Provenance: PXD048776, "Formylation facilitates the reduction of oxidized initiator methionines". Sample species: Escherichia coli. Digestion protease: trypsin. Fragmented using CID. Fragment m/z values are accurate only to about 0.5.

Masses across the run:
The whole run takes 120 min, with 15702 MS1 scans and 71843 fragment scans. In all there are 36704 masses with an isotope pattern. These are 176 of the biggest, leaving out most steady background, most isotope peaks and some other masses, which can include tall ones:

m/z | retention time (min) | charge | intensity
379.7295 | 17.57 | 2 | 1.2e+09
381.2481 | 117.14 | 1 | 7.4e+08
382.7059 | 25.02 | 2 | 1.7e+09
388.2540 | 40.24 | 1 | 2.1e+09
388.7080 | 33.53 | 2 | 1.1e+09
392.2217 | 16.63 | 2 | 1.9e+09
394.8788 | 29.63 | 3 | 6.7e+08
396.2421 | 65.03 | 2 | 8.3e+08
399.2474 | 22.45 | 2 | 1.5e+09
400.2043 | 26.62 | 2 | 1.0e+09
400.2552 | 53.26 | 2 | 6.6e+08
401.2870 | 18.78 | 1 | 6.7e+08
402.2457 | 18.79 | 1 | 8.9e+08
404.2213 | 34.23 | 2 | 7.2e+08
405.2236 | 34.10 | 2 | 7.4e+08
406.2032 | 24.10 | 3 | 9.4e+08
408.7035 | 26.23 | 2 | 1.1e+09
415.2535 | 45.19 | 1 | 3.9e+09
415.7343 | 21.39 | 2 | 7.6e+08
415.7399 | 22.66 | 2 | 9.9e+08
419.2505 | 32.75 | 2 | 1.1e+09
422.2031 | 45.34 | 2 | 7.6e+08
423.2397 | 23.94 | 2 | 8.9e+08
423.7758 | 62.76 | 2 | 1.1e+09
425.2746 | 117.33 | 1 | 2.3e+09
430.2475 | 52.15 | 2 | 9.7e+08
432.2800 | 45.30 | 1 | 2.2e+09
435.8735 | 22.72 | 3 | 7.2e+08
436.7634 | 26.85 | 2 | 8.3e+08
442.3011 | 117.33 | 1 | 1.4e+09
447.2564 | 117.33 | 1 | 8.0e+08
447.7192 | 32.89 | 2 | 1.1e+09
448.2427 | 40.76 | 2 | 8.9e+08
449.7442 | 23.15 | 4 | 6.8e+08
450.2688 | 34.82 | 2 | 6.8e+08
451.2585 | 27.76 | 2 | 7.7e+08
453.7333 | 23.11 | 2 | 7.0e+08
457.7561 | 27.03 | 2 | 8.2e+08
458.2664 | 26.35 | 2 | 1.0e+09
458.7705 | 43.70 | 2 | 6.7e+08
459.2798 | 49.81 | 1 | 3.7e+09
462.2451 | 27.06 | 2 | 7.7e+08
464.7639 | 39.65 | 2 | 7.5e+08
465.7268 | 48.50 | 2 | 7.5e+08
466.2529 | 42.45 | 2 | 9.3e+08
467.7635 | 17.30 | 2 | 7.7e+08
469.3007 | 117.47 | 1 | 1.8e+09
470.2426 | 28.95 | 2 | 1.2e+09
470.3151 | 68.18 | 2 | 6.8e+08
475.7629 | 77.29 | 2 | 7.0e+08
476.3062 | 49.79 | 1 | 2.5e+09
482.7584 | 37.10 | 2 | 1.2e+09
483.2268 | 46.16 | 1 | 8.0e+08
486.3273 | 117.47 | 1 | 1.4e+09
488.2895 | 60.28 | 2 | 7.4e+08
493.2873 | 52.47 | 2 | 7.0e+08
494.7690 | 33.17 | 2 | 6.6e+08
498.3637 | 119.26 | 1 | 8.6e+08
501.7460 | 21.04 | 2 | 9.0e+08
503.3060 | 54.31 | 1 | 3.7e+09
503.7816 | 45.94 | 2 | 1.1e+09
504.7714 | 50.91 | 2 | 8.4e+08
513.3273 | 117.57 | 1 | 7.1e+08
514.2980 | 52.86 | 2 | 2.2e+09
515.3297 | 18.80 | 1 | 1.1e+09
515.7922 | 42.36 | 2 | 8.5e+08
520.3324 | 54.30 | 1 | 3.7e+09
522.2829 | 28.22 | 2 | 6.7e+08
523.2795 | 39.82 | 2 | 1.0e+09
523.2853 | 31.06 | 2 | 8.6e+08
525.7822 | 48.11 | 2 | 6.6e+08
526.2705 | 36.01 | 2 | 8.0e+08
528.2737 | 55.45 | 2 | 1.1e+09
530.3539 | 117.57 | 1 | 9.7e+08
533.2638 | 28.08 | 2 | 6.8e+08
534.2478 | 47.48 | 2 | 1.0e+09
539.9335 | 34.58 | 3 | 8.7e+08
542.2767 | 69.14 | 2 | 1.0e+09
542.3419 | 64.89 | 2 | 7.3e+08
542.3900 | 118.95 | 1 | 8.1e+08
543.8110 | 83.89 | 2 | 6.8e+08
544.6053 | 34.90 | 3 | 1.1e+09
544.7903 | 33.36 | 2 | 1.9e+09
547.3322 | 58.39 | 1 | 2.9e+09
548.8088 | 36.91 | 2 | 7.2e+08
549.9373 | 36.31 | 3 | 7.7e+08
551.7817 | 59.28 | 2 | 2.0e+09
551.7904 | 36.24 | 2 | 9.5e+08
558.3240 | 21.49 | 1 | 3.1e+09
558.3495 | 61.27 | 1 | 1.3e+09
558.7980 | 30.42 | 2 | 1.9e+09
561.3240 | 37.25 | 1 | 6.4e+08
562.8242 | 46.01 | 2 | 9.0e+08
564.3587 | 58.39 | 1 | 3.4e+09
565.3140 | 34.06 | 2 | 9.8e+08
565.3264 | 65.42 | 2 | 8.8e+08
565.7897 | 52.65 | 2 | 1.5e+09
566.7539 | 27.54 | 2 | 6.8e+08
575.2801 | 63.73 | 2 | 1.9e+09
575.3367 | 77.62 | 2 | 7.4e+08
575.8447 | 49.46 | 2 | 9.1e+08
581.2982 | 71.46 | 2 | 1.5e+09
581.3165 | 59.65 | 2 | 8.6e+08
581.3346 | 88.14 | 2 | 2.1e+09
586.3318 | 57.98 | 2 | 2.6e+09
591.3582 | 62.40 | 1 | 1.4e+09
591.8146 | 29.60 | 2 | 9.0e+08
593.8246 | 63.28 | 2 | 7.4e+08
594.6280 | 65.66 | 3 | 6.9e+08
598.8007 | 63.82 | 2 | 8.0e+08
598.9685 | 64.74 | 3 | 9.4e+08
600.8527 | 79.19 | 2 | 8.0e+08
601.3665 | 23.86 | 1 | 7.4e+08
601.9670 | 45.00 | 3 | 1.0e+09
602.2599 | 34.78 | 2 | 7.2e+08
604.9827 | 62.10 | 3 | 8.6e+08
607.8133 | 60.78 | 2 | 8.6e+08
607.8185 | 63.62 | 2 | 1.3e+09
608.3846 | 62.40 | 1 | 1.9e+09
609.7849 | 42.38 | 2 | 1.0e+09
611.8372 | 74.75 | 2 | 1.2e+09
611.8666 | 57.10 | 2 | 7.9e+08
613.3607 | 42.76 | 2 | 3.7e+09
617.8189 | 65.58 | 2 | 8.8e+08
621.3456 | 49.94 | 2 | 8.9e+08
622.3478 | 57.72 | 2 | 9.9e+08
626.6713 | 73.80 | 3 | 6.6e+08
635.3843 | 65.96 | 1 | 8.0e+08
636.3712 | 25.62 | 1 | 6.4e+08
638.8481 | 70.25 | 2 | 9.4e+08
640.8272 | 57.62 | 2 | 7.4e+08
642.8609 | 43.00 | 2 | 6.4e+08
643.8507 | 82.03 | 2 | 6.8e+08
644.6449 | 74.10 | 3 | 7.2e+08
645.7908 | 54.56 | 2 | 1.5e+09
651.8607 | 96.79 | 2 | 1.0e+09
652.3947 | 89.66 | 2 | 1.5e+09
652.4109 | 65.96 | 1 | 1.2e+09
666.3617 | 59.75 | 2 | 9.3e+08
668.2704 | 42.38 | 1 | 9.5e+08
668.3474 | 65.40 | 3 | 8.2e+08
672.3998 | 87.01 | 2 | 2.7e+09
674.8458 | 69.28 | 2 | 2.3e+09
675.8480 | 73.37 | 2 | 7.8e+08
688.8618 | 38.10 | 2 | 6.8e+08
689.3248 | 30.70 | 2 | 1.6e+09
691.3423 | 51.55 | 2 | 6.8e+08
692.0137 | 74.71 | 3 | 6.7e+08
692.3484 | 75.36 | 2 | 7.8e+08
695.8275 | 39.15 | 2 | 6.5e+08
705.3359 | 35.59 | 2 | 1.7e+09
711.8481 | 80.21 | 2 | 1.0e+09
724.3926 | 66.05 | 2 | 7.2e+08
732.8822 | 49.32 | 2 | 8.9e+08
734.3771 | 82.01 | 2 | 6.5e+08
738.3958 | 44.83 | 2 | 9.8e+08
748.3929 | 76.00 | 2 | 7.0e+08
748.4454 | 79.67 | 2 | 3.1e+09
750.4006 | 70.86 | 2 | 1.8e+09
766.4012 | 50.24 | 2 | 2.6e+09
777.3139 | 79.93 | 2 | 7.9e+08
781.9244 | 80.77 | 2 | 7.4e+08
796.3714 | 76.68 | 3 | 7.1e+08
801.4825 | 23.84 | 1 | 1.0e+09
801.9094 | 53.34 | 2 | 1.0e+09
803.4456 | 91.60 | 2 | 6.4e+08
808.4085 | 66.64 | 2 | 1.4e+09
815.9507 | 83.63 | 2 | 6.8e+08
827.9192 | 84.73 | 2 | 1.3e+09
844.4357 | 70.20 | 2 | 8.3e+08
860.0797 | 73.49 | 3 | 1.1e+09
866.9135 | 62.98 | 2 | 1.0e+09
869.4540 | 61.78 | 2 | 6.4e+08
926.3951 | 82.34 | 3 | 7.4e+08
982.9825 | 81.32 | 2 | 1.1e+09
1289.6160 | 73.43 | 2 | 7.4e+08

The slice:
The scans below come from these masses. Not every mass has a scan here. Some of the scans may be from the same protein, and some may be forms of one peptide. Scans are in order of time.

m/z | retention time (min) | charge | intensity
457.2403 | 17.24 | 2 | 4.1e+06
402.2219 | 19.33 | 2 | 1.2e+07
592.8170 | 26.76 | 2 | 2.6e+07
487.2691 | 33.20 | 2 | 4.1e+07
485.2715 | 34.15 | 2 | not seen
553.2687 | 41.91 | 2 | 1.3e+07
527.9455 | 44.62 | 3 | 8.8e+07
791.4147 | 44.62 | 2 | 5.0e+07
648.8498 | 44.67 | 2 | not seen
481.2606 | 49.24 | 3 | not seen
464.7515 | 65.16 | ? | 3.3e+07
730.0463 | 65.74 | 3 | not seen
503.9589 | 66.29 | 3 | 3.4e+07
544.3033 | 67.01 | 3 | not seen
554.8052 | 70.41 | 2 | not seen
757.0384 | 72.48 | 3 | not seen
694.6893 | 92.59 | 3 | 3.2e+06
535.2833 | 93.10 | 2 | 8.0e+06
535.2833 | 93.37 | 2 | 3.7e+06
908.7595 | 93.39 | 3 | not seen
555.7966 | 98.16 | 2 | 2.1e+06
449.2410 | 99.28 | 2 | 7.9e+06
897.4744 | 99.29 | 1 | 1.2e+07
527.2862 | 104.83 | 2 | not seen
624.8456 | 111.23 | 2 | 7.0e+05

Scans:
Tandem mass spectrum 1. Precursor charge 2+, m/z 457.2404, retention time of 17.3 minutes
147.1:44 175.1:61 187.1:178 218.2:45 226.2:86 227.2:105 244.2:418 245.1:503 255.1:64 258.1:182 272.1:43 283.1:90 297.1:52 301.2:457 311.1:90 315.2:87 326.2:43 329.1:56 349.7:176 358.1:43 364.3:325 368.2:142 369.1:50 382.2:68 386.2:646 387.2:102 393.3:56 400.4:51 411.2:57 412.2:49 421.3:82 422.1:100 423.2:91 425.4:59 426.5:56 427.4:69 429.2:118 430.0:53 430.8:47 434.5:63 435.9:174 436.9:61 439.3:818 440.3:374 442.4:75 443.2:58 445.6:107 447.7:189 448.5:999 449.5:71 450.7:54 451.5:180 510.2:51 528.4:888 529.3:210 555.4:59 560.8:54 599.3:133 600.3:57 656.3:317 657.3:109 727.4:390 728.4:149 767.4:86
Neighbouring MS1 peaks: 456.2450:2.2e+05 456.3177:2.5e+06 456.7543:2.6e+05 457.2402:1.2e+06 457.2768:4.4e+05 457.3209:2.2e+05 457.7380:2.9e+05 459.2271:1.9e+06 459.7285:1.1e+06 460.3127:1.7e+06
Marked peaks:
m/z 147.1: y1
m/z 218.2: y2
m/z 528.4: y6
m/z 599.3: y7
m/z 656.3: y8
m/z 727.4: y9
m/z 364.3: y9^2
m/z 187.1: b2
m/z 258.1: b3
m/z 315.2: b4
m/z 767.4: b10
m/z 272.1: y3-17
m/z 297.1: b4-18
m/z 368.2: b5-18
m/z 510.2: b7-18
m/z 358.1: a5
m/z 386.2: b5 or y4
m/z 429.2: a6 or y10^2
m/z 448.5: precursor-18^2
m/z 529.3: y6 M+1
m/z 600.3: y7 M+1
m/z 657.3: y8 M+1
m/z 728.4: y9 M+1
Proposed peptides:
1) GEAGAAAPAAK	99%

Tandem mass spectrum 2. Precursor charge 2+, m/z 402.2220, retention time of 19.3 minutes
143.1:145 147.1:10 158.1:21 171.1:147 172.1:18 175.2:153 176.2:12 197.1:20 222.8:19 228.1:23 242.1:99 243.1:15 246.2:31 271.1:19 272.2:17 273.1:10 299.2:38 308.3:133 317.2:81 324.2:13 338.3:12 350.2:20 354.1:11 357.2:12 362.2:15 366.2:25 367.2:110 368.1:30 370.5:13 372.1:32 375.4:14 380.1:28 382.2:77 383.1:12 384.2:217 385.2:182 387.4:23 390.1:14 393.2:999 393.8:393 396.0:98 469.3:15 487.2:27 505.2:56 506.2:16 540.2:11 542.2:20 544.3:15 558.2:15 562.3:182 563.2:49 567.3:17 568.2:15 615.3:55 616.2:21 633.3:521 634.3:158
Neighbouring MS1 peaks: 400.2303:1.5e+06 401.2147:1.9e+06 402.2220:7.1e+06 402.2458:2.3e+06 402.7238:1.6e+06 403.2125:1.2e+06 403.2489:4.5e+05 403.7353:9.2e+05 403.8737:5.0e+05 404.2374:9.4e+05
Marked peaks:
m/z 175.2: y1
m/z 246.2: y2
m/z 317.2: y3
m/z 505.2: y5
m/z 562.3: y6
m/z 633.3: y7
m/z 171.1: b2
m/z 242.1: b3
m/z 158.1: y1-17
m/z 228.1: y2-18
m/z 615.3: y7-18
m/z 308.3: y7-18^2
m/z 382.2: b5-18
m/z 143.1: a2
m/z 393.2: precursor-18^2
m/z 383.1: b5-18 M+1
m/z 506.2: y5 M+1
m/z 563.2: y6 M+1
m/z 634.3: y7 M+1
Proposed peptides:
1) GIAGTSAAR	99%

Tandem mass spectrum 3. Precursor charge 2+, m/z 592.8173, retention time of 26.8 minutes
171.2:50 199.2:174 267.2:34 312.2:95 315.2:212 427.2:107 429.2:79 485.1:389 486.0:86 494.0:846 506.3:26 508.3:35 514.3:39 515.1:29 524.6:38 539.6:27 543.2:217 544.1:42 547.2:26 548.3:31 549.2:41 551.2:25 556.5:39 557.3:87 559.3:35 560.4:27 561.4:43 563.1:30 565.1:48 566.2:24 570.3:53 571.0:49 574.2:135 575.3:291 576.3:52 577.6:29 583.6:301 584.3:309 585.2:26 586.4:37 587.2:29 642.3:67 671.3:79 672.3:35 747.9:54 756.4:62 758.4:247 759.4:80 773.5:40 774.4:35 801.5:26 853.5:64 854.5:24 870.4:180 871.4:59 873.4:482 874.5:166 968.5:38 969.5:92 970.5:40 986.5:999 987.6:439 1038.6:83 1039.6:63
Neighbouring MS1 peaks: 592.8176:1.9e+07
Marked peaks:
m/z 315.2: y3
m/z 429.2: y4
m/z 543.2: y5
m/z 671.3: y6
m/z 758.4: y7
m/z 873.4: y8
m/z 986.5: y9
m/z 494.0: y9^2
m/z 199.2: b2
m/z 312.2: b3
m/z 427.2: b4
m/z 514.3: b5
m/z 642.3: b6
m/z 756.4: b7
m/z 870.4: b8
m/z 1038.6: b10
m/z 968.5: y9-18
m/z 969.5: y9-17
m/z 853.5: b8-17
m/z 171.2: a2
m/z 583.6: precursor-18^2
m/z 544.1: y5 M+1
m/z 672.3: y6 M+1
m/z 759.4: y7 M+1
m/z 854.5: b8-17 M+1
m/z 871.4: b8 M+1
m/z 874.5: y8 M+1
m/z 970.5: y9-17 M+1
m/z 987.6: y9 M+1
m/z 1039.6: b10 M+1
Proposed peptides:
1) VVLDSQNNPAK	99%

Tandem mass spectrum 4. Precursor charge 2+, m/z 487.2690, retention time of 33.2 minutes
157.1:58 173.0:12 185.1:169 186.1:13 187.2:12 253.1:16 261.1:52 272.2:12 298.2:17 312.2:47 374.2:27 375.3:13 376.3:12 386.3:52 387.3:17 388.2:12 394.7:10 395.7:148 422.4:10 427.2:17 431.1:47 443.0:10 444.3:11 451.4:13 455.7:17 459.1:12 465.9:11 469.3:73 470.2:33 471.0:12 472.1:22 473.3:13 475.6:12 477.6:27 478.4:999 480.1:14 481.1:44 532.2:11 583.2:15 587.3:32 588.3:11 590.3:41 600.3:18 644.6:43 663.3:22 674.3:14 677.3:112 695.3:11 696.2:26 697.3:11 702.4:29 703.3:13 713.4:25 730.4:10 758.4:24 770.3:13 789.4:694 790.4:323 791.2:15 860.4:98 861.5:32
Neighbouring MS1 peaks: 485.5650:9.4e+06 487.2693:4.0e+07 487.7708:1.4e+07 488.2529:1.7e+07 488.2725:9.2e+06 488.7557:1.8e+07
Marked peaks:
m/z 261.1: y3
m/z 374.2: y4
m/z 587.3: y6
m/z 702.4: y7
m/z 789.4: y8
m/z 395.7: y8^2
m/z 860.4: y9
m/z 185.1: b2
m/z 713.4: b7
m/z 157.1: a2
m/z 478.4: precursor-18^2
m/z 588.3: y6 M+1
m/z 703.3: y7 M+1
m/z 790.4: y8 M+1
m/z 861.5: y9 M+1
Proposed peptides:
1) IASDNVLGGK	99%

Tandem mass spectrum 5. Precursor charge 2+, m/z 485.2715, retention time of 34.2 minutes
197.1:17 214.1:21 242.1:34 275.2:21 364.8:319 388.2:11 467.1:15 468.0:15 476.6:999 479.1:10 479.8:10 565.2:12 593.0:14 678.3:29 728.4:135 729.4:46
Marked peaks:
m/z 275.2: y3
m/z 728.4: y7
m/z 364.8: y7^2
m/z 242.1: b2
m/z 678.3: b6-17
m/z 214.1: a2
m/z 476.6: precursor-18^2
m/z 729.4: y7 M+1
Proposed peptides:
1) QLPDQIGAK	80%

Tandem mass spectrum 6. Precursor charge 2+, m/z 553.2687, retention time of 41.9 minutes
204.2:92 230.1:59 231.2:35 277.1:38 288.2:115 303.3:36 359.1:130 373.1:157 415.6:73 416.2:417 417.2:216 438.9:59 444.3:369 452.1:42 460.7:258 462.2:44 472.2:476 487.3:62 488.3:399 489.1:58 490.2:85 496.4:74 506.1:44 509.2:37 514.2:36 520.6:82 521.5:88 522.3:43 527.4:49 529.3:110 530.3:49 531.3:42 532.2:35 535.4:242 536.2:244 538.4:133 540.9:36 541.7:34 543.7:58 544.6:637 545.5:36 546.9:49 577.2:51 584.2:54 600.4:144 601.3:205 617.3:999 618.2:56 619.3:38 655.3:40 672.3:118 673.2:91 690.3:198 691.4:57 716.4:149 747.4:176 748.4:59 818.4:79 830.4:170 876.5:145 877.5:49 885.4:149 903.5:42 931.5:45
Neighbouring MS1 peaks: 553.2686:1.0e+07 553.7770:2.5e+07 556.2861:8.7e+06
Marked peaks:
m/z 288.2: y2
m/z 416.2: y4
m/z 529.3: y5
m/z 600.4: y6
m/z 876.5: y8
m/z 230.1: b2
m/z 506.1: b4
m/z 577.2: b5
m/z 690.3: b6
m/z 818.4: b8
m/z 931.5: b9
m/z 488.3: b4-18
m/z 672.3: b6-18
m/z 359.1: b3 or y3
m/z 747.4: y7 or b7
m/z 544.6: precursor-18^2
m/z 530.3: y5 M+1
m/z 691.4: b6 M+1
m/z 877.5: y8 M+1
Proposed peptides:
1) NDEM(ox)ALGALR	99%

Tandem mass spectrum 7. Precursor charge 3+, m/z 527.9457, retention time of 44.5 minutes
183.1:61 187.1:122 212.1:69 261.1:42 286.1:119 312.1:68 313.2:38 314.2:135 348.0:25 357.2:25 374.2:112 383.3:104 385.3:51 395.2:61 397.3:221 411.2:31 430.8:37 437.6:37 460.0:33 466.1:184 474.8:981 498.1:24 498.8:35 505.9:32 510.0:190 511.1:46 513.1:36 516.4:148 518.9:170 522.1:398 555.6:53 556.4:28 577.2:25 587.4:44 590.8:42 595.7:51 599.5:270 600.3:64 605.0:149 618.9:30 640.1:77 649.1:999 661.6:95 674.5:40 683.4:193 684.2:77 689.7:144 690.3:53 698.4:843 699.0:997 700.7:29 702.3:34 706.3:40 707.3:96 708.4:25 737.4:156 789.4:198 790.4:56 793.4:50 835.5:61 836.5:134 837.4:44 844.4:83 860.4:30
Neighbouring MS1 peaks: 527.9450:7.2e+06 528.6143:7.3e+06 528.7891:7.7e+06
Relative to scan 4, the neutral mass is about 608.29 Da heavier. Shared peaks include that scan's y3, y4, y6, y7, y8, y8^2 and y9. Shifted by that mass: that scan's b2 to 793.4 (b8 here).
Marked peaks:
m/z 261.1: y3
m/z 374.2: y4
m/z 587.4: y6
m/z 702.3: y7
m/z 789.4: y8
m/z 395.2: y8^2
m/z 860.4: y9
m/z 430.8: y9^2
m/z 599.5: y12^2
m/z 649.1: y13^2
m/z 698.4: y14^2
m/z 466.1: y14^3
m/z 187.1: b2
m/z 286.1: b3
m/z 385.3: b4
m/z 793.4: b8
m/z 397.3: b8^2
m/z 605.0: b12^2
m/z 661.6: b13^2
m/z 689.7: y14-18^2 or b14^2
m/z 522.1: precursor-18^3
m/z 790.4: y8 M+1
Proposed peptides:
1) GEVVSHIASDNVLGGK	99%

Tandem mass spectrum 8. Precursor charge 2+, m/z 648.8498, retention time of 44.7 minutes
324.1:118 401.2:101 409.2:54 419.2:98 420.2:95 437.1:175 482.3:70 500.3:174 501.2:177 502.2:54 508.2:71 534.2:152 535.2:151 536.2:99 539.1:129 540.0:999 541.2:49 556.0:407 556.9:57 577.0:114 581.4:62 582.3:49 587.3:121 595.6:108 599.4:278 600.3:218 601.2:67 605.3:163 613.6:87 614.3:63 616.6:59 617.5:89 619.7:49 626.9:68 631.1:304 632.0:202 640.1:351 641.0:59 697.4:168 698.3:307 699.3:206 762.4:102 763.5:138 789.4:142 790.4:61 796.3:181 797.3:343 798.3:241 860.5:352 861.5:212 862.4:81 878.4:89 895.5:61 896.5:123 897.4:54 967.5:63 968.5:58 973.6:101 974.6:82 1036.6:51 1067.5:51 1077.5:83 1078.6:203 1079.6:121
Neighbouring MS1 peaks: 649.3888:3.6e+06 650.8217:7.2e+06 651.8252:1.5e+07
Relative to scan 7, the neutral mass is about 285.13 Da lighter. Recurring here: that scan's y6, y8, y9 and y12^2. Moved by the same mass, divided by the ion's charge: that scan's b8 to 508.2 (b5 here), y14^2 to 556.0 (y11^2 here).
Marked peaks:
m/z 587.3: y6
m/z 789.4: y8
m/z 860.5: y9
m/z 973.6: y10
m/z 556.0: y11^2
m/z 599.4: y12^2
m/z 324.1: b3
m/z 437.1: b4
m/z 508.2: b5
m/z 1036.6: b10
m/z 419.2: b4-18
m/z 409.2: a4
m/z 895.5: a9
m/z 640.1: precursor-18^2
m/z 790.4: y8 M+1
m/z 861.5: y9 M+1
Proposed peptides:
1) VSHIASDNVLGGK	99%

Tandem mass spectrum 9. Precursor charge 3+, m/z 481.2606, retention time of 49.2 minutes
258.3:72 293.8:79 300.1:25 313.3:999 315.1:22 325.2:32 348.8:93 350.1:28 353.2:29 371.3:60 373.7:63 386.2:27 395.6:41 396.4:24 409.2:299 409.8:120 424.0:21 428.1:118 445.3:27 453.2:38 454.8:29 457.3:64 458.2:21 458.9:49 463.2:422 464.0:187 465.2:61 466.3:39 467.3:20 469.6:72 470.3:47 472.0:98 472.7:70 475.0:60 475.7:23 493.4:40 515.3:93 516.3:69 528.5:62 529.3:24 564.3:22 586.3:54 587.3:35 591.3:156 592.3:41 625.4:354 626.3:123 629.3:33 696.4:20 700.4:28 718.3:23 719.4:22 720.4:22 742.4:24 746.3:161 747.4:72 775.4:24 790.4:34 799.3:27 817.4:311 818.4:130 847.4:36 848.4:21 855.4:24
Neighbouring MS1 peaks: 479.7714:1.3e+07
Marked peaks:
m/z 386.2: y4
m/z 457.3: y5
m/z 625.4: y7
m/z 313.3: y7^2
m/z 696.4: y8
m/z 348.8: y8^2
m/z 591.3: y13^2
m/z 746.3: b7
m/z 817.4: b8
m/z 409.2: b8^2
m/z 458.2: y5 M+1
m/z 626.3: y7 M+1
m/z 747.4: b7 M+1
m/z 818.4: b8 M+1
Proposed peptides:
1) IFEVEGAAPAAAPAK	99%

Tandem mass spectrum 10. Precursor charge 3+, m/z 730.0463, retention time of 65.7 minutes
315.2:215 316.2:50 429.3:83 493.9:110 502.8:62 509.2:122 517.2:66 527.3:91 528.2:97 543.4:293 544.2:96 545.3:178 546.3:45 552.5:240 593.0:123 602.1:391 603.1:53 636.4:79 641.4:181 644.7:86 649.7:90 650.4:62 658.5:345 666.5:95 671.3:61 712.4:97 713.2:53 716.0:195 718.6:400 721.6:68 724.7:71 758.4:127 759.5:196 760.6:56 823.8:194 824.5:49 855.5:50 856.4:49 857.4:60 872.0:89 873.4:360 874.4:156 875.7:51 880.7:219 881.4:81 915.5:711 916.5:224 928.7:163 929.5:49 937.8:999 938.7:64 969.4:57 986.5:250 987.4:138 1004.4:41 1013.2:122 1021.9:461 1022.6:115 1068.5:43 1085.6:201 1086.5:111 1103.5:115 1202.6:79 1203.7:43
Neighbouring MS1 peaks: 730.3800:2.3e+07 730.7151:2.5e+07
Compared with scan 3, the neutral mass is about 1003.50 Da heavier. The peaks in common include scan 3's y3, y4, y6, y7, y8 and y9. Shifted by that mass: scan 3's b2 to 1202.6 (b11 here).
Marked peaks:
m/z 315.2: y3
m/z 429.3: y4
m/z 671.3: y6
m/z 758.4: y7
m/z 873.4: y8
m/z 986.5: y9
m/z 1085.6: y10
m/z 1004.4: b9
m/z 502.8: b9^2
m/z 1103.5: b10
m/z 552.5: b10^2
m/z 1202.6: b11
m/z 602.1: b11^2
m/z 658.5: b12^2
m/z 716.0: b13^2
m/z 759.5: b14^2
m/z 823.8: b15^2
m/z 880.7: b16^2
m/z 937.8: b17^2
m/z 1021.9: b19^2
m/z 855.5: y8-18
m/z 969.4: y9-17
m/z 1068.5: y10-17
m/z 493.9: y9^2 or b9-18^2
m/z 593.0: y11^2 or b11-18^2
m/z 649.7: y12^2 or b12-18^2
m/z 987.4: y9 M+1
m/z 1086.5: y10 M+1
m/z 1203.7: b11 M+1
Proposed peptides:
1) EADKLGYNLVVLDSQNNPAK	99%

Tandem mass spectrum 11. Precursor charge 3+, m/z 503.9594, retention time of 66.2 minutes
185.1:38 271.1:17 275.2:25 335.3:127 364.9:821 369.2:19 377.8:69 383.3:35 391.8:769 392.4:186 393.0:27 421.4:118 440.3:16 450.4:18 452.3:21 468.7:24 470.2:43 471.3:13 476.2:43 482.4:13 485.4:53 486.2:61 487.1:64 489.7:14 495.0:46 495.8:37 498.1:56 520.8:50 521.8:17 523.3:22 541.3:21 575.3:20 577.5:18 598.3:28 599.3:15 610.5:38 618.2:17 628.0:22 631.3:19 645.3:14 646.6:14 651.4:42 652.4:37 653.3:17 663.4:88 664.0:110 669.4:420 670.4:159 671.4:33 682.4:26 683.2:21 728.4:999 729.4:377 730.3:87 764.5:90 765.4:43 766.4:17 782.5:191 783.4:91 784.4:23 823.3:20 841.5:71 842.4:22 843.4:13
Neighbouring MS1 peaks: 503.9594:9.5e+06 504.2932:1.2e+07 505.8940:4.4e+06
Marked peaks:
m/z 275.2: y3
m/z 728.4: y7
m/z 364.9: y7^2
m/z 841.5: y8
m/z 421.4: y8^2
m/z 485.4: y9^2
m/z 520.8: y10^2
m/z 628.0: y12^2
m/z 663.4: y13^2
m/z 185.1: b2
m/z 541.3: b6
m/z 669.4: b7
m/z 335.3: b7^2
m/z 782.5: b8
m/z 391.8: b8^2
m/z 682.4: b14^2
m/z 452.3: b5-18
m/z 523.3: b6-18
m/z 651.4: b7-18
m/z 764.5: b8-18
m/z 670.4: b7 M+1
m/z 729.4: y7 M+1
m/z 783.4: b8 M+1
m/z 842.4: y8 M+1
Proposed peptides:
1) LAATIAQLPDQIGAK	99%

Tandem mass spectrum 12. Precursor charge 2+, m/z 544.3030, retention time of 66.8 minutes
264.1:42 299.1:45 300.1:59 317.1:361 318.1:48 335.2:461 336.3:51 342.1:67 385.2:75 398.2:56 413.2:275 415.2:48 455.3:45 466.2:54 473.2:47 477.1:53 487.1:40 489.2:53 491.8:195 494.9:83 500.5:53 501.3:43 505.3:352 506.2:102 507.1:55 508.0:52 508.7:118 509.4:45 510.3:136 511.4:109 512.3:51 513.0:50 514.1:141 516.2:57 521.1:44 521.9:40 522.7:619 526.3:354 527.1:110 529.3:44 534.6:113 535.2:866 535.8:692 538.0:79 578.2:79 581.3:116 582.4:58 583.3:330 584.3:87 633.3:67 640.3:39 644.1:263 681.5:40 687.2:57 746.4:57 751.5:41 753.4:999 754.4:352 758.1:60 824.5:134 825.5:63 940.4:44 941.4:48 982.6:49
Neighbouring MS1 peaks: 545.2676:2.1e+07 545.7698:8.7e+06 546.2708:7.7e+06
Marked peaks:
m/z 264.1: y3
m/z 335.2: y4
m/z 505.3: y6
m/z 633.3: y7
m/z 746.4: y8
m/z 342.1: b3
m/z 455.3: b4
m/z 583.3: b5
m/z 640.3: b6
m/z 753.4: b7
m/z 824.5: b8
m/z 982.6: b10
m/z 317.1: y4-18
m/z 535.2: precursor-18^2
m/z 506.2: y6 M+1
m/z 584.3: b5 M+1
m/z 754.4: b7 M+1
m/z 825.5: b8 M+1
Proposed peptides:
1) VIELQGIAGTS	99%

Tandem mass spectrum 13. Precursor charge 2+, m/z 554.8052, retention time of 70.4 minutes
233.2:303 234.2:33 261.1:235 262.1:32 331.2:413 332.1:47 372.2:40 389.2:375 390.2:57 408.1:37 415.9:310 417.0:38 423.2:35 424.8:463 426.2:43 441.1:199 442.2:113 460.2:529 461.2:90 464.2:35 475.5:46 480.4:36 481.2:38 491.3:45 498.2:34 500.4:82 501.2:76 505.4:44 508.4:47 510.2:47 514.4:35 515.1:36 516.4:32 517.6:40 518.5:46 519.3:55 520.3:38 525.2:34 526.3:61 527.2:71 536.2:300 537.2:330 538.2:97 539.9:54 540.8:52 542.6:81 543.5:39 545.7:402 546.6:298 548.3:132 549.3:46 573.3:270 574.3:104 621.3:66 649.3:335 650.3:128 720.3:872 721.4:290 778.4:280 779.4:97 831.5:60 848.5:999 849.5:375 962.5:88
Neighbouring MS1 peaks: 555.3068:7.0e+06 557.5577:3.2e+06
Marked peaks:
m/z 331.2: y3
m/z 460.2: y4
m/z 573.3: y5
m/z 720.3: y6
m/z 848.5: y7
m/z 424.8: y7^2
m/z 481.2: y8^2
m/z 261.1: b2
m/z 389.2: b3
m/z 536.2: b4
m/z 649.3: b5
m/z 778.4: b6
m/z 962.5: b8
m/z 831.5: y7-17
m/z 372.2: b3-17
m/z 519.3: b4-17
m/z 233.2: a2
m/z 545.7: precursor-18^2
m/z 390.2: b3 M+1
m/z 461.2: y4 M+1
m/z 574.3: y5 M+1
m/z 650.3: b5 M+1
m/z 721.4: y6 M+1
m/z 779.4: b6 M+1
m/z 849.5: y7 M+1
Proposed peptides:
1) FLQFIEPSK	99%

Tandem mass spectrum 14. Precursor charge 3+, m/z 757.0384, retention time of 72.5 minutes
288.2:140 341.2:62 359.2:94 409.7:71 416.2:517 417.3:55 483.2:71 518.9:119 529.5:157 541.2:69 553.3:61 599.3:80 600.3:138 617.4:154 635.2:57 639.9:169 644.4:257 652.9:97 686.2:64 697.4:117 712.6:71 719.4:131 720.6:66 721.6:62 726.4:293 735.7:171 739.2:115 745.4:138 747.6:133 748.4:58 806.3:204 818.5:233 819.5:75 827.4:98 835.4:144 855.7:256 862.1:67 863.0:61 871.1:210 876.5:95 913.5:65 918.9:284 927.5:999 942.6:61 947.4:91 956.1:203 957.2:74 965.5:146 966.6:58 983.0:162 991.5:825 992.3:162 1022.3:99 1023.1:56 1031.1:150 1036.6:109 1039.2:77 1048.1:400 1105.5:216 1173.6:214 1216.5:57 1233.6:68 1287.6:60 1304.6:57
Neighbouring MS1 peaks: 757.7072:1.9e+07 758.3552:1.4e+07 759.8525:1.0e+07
Compared with scan 6, the neutral mass is about 1163.57 Da heavier. Shared peaks include scan 6's y2, y4, y5, y6 and y8.
Marked peaks:
m/z 288.2: y2
m/z 359.2: y3
m/z 416.2: y4
m/z 529.5: y5
m/z 600.3: y6
m/z 876.5: y8
m/z 991.5: y9
m/z 1105.5: y10
m/z 553.3: y10^2
m/z 1233.6: y11
m/z 617.4: y11^2
m/z 1304.6: y12
m/z 652.9: y12^2
m/z 726.4: y13^2
m/z 1031.1: y19^2
m/z 719.4: b7
m/z 818.5: b8
m/z 409.7: b8^2
m/z 965.5: b9
m/z 483.2: b9^2
m/z 1036.6: b10
m/z 518.9: b10^2
m/z 639.9: b12^2
m/z 697.4: b13^2
m/z 835.4: b15^2
m/z 871.1: b16^2
m/z 927.5: b17^2
m/z 956.1: b18^2
m/z 1048.1: b20^2
m/z 341.2: y3-18
m/z 1287.6: y12-17
m/z 1039.2: b20-18^2
m/z 417.3: y4 M+1
m/z 819.5: b8 M+1
m/z 966.6: b9 M+1
m/z 992.3: y9 M+1
Proposed peptides:
1) AHPDVQAVFAQNDEM(ox)ALGALR	99%

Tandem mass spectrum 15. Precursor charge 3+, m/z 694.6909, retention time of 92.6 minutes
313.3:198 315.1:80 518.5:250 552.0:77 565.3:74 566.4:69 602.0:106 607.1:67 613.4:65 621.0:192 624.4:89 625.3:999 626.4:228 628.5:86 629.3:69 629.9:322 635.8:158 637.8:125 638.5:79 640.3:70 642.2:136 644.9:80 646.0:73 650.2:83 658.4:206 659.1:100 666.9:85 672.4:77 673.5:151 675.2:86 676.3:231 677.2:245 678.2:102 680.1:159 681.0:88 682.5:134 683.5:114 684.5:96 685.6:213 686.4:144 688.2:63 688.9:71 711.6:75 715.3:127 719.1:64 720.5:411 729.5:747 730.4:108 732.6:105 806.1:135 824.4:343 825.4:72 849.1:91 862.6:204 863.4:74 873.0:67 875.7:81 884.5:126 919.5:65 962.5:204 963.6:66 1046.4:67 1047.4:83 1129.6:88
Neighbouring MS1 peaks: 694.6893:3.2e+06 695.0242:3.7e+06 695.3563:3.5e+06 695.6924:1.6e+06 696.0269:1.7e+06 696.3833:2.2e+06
Marked peaks:
m/z 315.1: y3
m/z 625.3: y7
m/z 313.3: y7^2
m/z 824.4: y10
m/z 676.3: y14^2
m/z 806.1: y16^2
m/z 862.6: y17^2
m/z 962.5: y19^2
m/z 1129.6: b10
m/z 565.3: b10^2
m/z 629.9: b11^2
m/z 658.4: b12^2
m/z 729.5: b14^2
m/z 849.1: b17^2
m/z 884.5: b18^2
m/z 621.0: b11-18^2
m/z 720.5: b14-18^2
m/z 875.7: b18-18^2
m/z 732.6: y15^2 or b7
m/z 688.9: precursor-18^3
m/z 626.4: y7 M+1
m/z 825.4: y10 M+1
Proposed peptides:
1) TGSLIM(ox)IFEVEGAAPAAAPAK and a sodium ion in place of a proton (+21.982 Da), position not fixed by the fragments	40%

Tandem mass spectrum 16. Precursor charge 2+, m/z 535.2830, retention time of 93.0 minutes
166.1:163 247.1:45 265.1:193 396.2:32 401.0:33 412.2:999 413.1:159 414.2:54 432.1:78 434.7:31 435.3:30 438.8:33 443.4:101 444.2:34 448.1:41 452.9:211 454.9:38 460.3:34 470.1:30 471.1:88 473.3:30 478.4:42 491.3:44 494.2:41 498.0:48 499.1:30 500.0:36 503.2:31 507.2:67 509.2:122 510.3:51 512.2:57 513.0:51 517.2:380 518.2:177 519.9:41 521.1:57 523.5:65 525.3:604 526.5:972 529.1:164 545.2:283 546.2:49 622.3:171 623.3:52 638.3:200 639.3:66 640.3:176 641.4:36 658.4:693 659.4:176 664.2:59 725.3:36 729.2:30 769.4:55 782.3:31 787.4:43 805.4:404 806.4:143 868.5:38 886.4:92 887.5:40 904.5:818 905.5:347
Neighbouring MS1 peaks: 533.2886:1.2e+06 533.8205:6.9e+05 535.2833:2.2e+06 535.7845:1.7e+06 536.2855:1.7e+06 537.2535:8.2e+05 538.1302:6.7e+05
Marked peaks:
m/z 166.1: y1
m/z 265.1: y2
m/z 412.2: y3
m/z 525.3: y4
m/z 638.3: y5
m/z 725.3: y6
m/z 432.1: b5
m/z 545.2: b6
m/z 658.4: b7
m/z 805.4: b8
m/z 904.5: b9
m/z 247.1: y2-18
m/z 507.2: y4-18
m/z 640.3: b7-18
m/z 787.4: b8-18
m/z 886.4: b9-18
m/z 526.5: precursor-18^2
m/z 413.1: y3 M+1
m/z 546.2: b6 M+1
m/z 639.3: y5 M+1
m/z 641.4: b7-18 M+1
m/z 659.4: b7 M+1
m/z 806.4: b8 M+1
m/z 887.5: b9-18 M+1
m/z 905.5: b9 M+1
Proposed peptides:
1) VSTGSLIM(ox)VF	99%

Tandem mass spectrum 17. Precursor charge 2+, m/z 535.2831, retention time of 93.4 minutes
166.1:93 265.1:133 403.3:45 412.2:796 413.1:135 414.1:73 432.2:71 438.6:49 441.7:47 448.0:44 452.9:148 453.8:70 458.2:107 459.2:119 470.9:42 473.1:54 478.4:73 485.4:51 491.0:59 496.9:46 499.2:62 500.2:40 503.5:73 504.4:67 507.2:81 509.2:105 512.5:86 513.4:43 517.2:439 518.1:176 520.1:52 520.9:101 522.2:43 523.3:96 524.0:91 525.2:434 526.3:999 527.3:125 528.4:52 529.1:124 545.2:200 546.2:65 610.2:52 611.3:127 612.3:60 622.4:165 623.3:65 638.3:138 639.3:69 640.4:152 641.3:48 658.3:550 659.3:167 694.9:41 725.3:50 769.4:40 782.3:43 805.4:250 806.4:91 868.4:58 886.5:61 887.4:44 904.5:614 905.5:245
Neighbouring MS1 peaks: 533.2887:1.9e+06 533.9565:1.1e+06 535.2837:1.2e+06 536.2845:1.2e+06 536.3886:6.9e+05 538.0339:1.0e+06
Same precursor as scan 16 and at about the same time. Recurring here: that scan's b8, b9, y1, y2, y3, y4, y5 and y6.
Marked peaks:
m/z 166.1: y1
m/z 265.1: y2
m/z 412.2: y3
m/z 525.2: y4
m/z 638.3: y5
m/z 725.3: y6
m/z 782.3: y7
m/z 432.2: b5
m/z 545.2: b6
m/z 658.3: b7
m/z 805.4: b8
m/z 904.5: b9
m/z 507.2: y4-18
m/z 640.4: b7-18
m/z 886.5: b9-18
m/z 526.3: precursor-18^2
m/z 413.1: y3 M+1
m/z 546.2: b6 M+1
m/z 639.3: y5 M+1
m/z 641.3: b7-18 M+1
m/z 659.3: b7 M+1
m/z 806.4: b8 M+1
m/z 887.4: b9-18 M+1
m/z 905.5: b9 M+1
Proposed peptides:
1) VSTGSLIM(ox)VF	99%

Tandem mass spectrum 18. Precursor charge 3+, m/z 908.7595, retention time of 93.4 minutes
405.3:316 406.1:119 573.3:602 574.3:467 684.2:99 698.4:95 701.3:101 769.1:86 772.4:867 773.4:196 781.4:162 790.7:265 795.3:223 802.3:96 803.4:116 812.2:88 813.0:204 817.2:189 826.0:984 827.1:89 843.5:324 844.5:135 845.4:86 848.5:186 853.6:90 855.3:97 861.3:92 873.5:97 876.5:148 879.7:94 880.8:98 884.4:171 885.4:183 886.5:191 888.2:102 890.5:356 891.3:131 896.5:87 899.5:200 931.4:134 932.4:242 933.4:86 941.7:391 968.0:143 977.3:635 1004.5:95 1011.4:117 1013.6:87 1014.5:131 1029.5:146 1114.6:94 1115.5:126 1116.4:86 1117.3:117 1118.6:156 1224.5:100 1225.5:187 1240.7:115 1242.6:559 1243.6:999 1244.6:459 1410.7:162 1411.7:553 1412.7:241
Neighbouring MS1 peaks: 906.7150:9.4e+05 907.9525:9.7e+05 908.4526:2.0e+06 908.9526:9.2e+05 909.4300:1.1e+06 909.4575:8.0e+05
Marked peaks: no assignments
Proposed peptides: unknown

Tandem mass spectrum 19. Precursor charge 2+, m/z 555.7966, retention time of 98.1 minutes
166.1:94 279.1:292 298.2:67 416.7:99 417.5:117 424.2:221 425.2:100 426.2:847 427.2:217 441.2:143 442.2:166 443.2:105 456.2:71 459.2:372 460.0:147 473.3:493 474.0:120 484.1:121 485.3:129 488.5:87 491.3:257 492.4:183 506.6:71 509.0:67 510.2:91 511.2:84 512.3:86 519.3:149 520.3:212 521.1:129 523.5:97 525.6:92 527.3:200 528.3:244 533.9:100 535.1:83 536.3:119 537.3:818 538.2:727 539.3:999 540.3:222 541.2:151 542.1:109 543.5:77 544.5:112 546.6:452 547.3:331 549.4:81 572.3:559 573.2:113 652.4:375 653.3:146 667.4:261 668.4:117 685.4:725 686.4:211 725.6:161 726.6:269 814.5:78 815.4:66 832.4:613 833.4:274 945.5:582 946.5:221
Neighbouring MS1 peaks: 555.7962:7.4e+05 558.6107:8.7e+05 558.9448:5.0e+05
Marked peaks:
m/z 166.1: y1
m/z 279.1: y2
m/z 426.2: y3
m/z 539.3: y4
m/z 652.4: y5
m/z 459.2: b5
m/z 572.3: b6
m/z 685.4: b7
m/z 832.4: b8
m/z 945.5: b9
m/z 441.2: b5-18
m/z 442.2: b5-17
m/z 667.4: b7-18
m/z 814.5: b8-18
m/z 546.6: precursor-18^2
m/z 427.2: y3 M+1
m/z 460.0: b5 M+1
m/z 540.3: y4 M+1
m/z 573.2: b6 M+1
m/z 653.3: y5 M+1
m/z 686.4: b7 M+1
m/z 833.4: b8 M+1
m/z 946.5: b9 M+1
Proposed peptides:
1) TQTGALIM(ox)IF	99%

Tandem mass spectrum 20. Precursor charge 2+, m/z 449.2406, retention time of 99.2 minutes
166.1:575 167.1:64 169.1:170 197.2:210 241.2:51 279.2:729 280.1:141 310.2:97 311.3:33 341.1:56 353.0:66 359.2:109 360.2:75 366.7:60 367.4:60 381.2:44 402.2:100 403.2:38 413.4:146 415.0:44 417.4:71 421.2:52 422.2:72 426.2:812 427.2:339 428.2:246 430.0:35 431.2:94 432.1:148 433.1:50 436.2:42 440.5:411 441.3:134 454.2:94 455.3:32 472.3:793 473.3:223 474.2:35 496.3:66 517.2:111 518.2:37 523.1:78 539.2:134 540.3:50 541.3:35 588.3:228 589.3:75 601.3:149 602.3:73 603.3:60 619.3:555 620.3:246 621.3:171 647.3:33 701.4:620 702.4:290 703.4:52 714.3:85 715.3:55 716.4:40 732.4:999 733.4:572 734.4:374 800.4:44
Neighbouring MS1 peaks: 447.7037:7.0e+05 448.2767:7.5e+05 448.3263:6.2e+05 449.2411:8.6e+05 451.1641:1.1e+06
Marked peaks:
m/z 166.1: y1
m/z 279.2: y2
m/z 426.2: y3
m/z 539.2: y4
m/z 359.2: b4
m/z 472.3: b5
m/z 619.3: b6
m/z 732.4: b7
m/z 341.1: b4-18
m/z 454.2: b5-18
m/z 601.3: b6-18
m/z 714.3: b7-18
m/z 440.5: precursor-18^2
m/z 455.3: b5-18 M+1
m/z 473.3: b5 M+1
m/z 540.3: y4 M+1
m/z 602.3: b6-18 M+1
m/z 620.3: b6 M+1
m/z 733.4: b7 M+1
Proposed peptides:
1) TGSLIM(ox)IF	99%

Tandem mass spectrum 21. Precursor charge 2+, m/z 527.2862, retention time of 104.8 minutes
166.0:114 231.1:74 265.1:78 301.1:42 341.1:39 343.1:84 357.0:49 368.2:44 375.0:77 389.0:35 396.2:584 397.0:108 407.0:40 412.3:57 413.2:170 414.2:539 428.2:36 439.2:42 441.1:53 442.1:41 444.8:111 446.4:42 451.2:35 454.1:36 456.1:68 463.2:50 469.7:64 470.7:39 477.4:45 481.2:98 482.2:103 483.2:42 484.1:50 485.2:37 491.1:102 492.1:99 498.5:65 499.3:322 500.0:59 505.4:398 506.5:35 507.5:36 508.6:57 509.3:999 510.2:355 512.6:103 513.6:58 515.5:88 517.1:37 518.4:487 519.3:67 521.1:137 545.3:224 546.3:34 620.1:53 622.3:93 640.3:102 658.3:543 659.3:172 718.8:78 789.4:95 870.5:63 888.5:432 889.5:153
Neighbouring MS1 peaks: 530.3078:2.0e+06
Compared with scan 16, this peptide measures about 15.99 Da lighter. Recurring here: scan 16's b6, b7, y1 and y2. Shifted by that mass: scan 16's b8 to 789.4, b9 to 888.5, y3 to 396.2, y4 to 509.3, y5 to 622.3.
Marked peaks:
m/z 166.0: y1
m/z 265.1: y2
m/z 396.2: y3
m/z 509.3: y4
m/z 622.3: y5
m/z 545.3: b6
m/z 658.3: b7
m/z 789.4: b8
m/z 888.5: b9
m/z 414.2: b5-18
m/z 640.3: b7-18
m/z 870.5: b9-18
m/z 518.4: precursor-18^2
m/z 397.0: y3 M+1
m/z 510.2: y4 M+1
m/z 546.3: b6 M+1
m/z 659.3: b7 M+1
m/z 889.5: b9 M+1
Proposed peptides:
1) VSTGSLIMVF	99%

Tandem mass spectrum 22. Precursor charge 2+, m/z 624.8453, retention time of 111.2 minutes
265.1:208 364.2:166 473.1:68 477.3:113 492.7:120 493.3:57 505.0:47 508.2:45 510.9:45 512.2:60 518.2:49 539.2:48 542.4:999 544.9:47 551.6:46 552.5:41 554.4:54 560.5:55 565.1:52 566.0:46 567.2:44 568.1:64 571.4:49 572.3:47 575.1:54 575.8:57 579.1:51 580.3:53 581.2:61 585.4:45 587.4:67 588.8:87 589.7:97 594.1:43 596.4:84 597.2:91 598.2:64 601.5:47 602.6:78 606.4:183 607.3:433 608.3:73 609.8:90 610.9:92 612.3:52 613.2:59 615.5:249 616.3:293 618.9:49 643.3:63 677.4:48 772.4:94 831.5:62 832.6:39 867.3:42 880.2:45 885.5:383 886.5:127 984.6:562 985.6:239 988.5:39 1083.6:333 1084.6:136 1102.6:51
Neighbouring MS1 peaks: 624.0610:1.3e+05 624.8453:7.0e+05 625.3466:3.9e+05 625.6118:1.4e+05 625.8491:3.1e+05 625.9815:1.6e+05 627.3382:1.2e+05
Marked peaks:
m/z 265.1: y2
m/z 364.2: y3
m/z 477.3: y4
m/z 606.4: y5
m/z 677.4: y6
m/z 572.3: b6
m/z 643.3: b7
m/z 772.4: b8
m/z 885.5: b9
m/z 984.6: b10
m/z 1083.6: b11
m/z 554.4: b6-18
m/z 886.5: b9 M+1
m/z 985.6: b10 M+1
m/z 1084.6: b11 M+1
Proposed peptides:
1) LGSNSLAELVVF	99%

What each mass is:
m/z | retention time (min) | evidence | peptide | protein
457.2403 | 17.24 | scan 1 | GEAGAAAPAAK | aceF
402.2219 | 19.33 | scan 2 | GIAGTSAAR | rbsB
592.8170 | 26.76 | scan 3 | VVLDSQNNPAK | rbsB
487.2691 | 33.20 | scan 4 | IASDNVLGGK | rbsB
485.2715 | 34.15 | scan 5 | QLPDQIGAK (uncertain) | rbsB, if the peptide is right
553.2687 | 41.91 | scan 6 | NDEM(ox)ALGALR | rbsB
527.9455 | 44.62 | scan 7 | GEVVSHIASDNVLGGK | rbsB
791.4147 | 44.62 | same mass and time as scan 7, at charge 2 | GEVVSHIASDNVLGGK | rbsB
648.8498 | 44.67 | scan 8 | VSHIASDNVLGGK | rbsB
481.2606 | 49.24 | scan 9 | IFEVEGAAPAAAPAK | aceF
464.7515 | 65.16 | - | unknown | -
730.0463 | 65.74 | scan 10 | EADKLGYNLVVLDSQNNPAK | rbsB
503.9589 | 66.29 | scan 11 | LAATIAQLPDQIGAK | rbsB
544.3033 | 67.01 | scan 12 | VIELQGIAGTS | rbsB
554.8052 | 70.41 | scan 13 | FLQFIEPSK | udk
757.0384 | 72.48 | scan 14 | AHPDVQAVFAQNDEM(ox)ALGALR | rbsB
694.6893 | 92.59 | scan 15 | TGSLIM(ox)IFEVEGAAPAAAPAK plus a sodium ion in place of a proton (+21.982 Da), site not determined (only a guess) | aceF, if the peptide is right
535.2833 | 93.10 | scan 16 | VSTGSLIM(ox)VF | aceF
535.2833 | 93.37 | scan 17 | VSTGSLIM(ox)VF | aceF
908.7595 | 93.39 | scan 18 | unknown | -
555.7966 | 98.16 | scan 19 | TQTGALIM(ox)IF | aceF
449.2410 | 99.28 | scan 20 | TGSLIM(ox)IF | aceF
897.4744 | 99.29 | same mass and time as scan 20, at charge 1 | TGSLIM(ox)IF | aceF
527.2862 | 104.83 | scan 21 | VSTGSLIMVF | aceF
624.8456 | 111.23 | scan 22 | LGSNSLAELVVF | frdA

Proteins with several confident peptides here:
- Scans 1, 9, 16, 17, 19, 20 and 21: 5 peptides of Dihydrolipoyllysine-residue acetyltransferase component of pyruvate dehydrogenase complex (aceF, P06959). These scans cover residues 65-74, 168-177, 181-191 and 271-291 of its 630 residues. Scan 15 may belong here too.
- Scans 2, 3, 4, 6, 7, 8, 10, 11, 12 and 14: 10 peptides of Ribose import binding protein RbsB (rbsB, P02925). These scans cover residues 51-70, 120-135, 151-164, 204-224 and 254-268 of its 296 residues. Scan 5 may belong here too.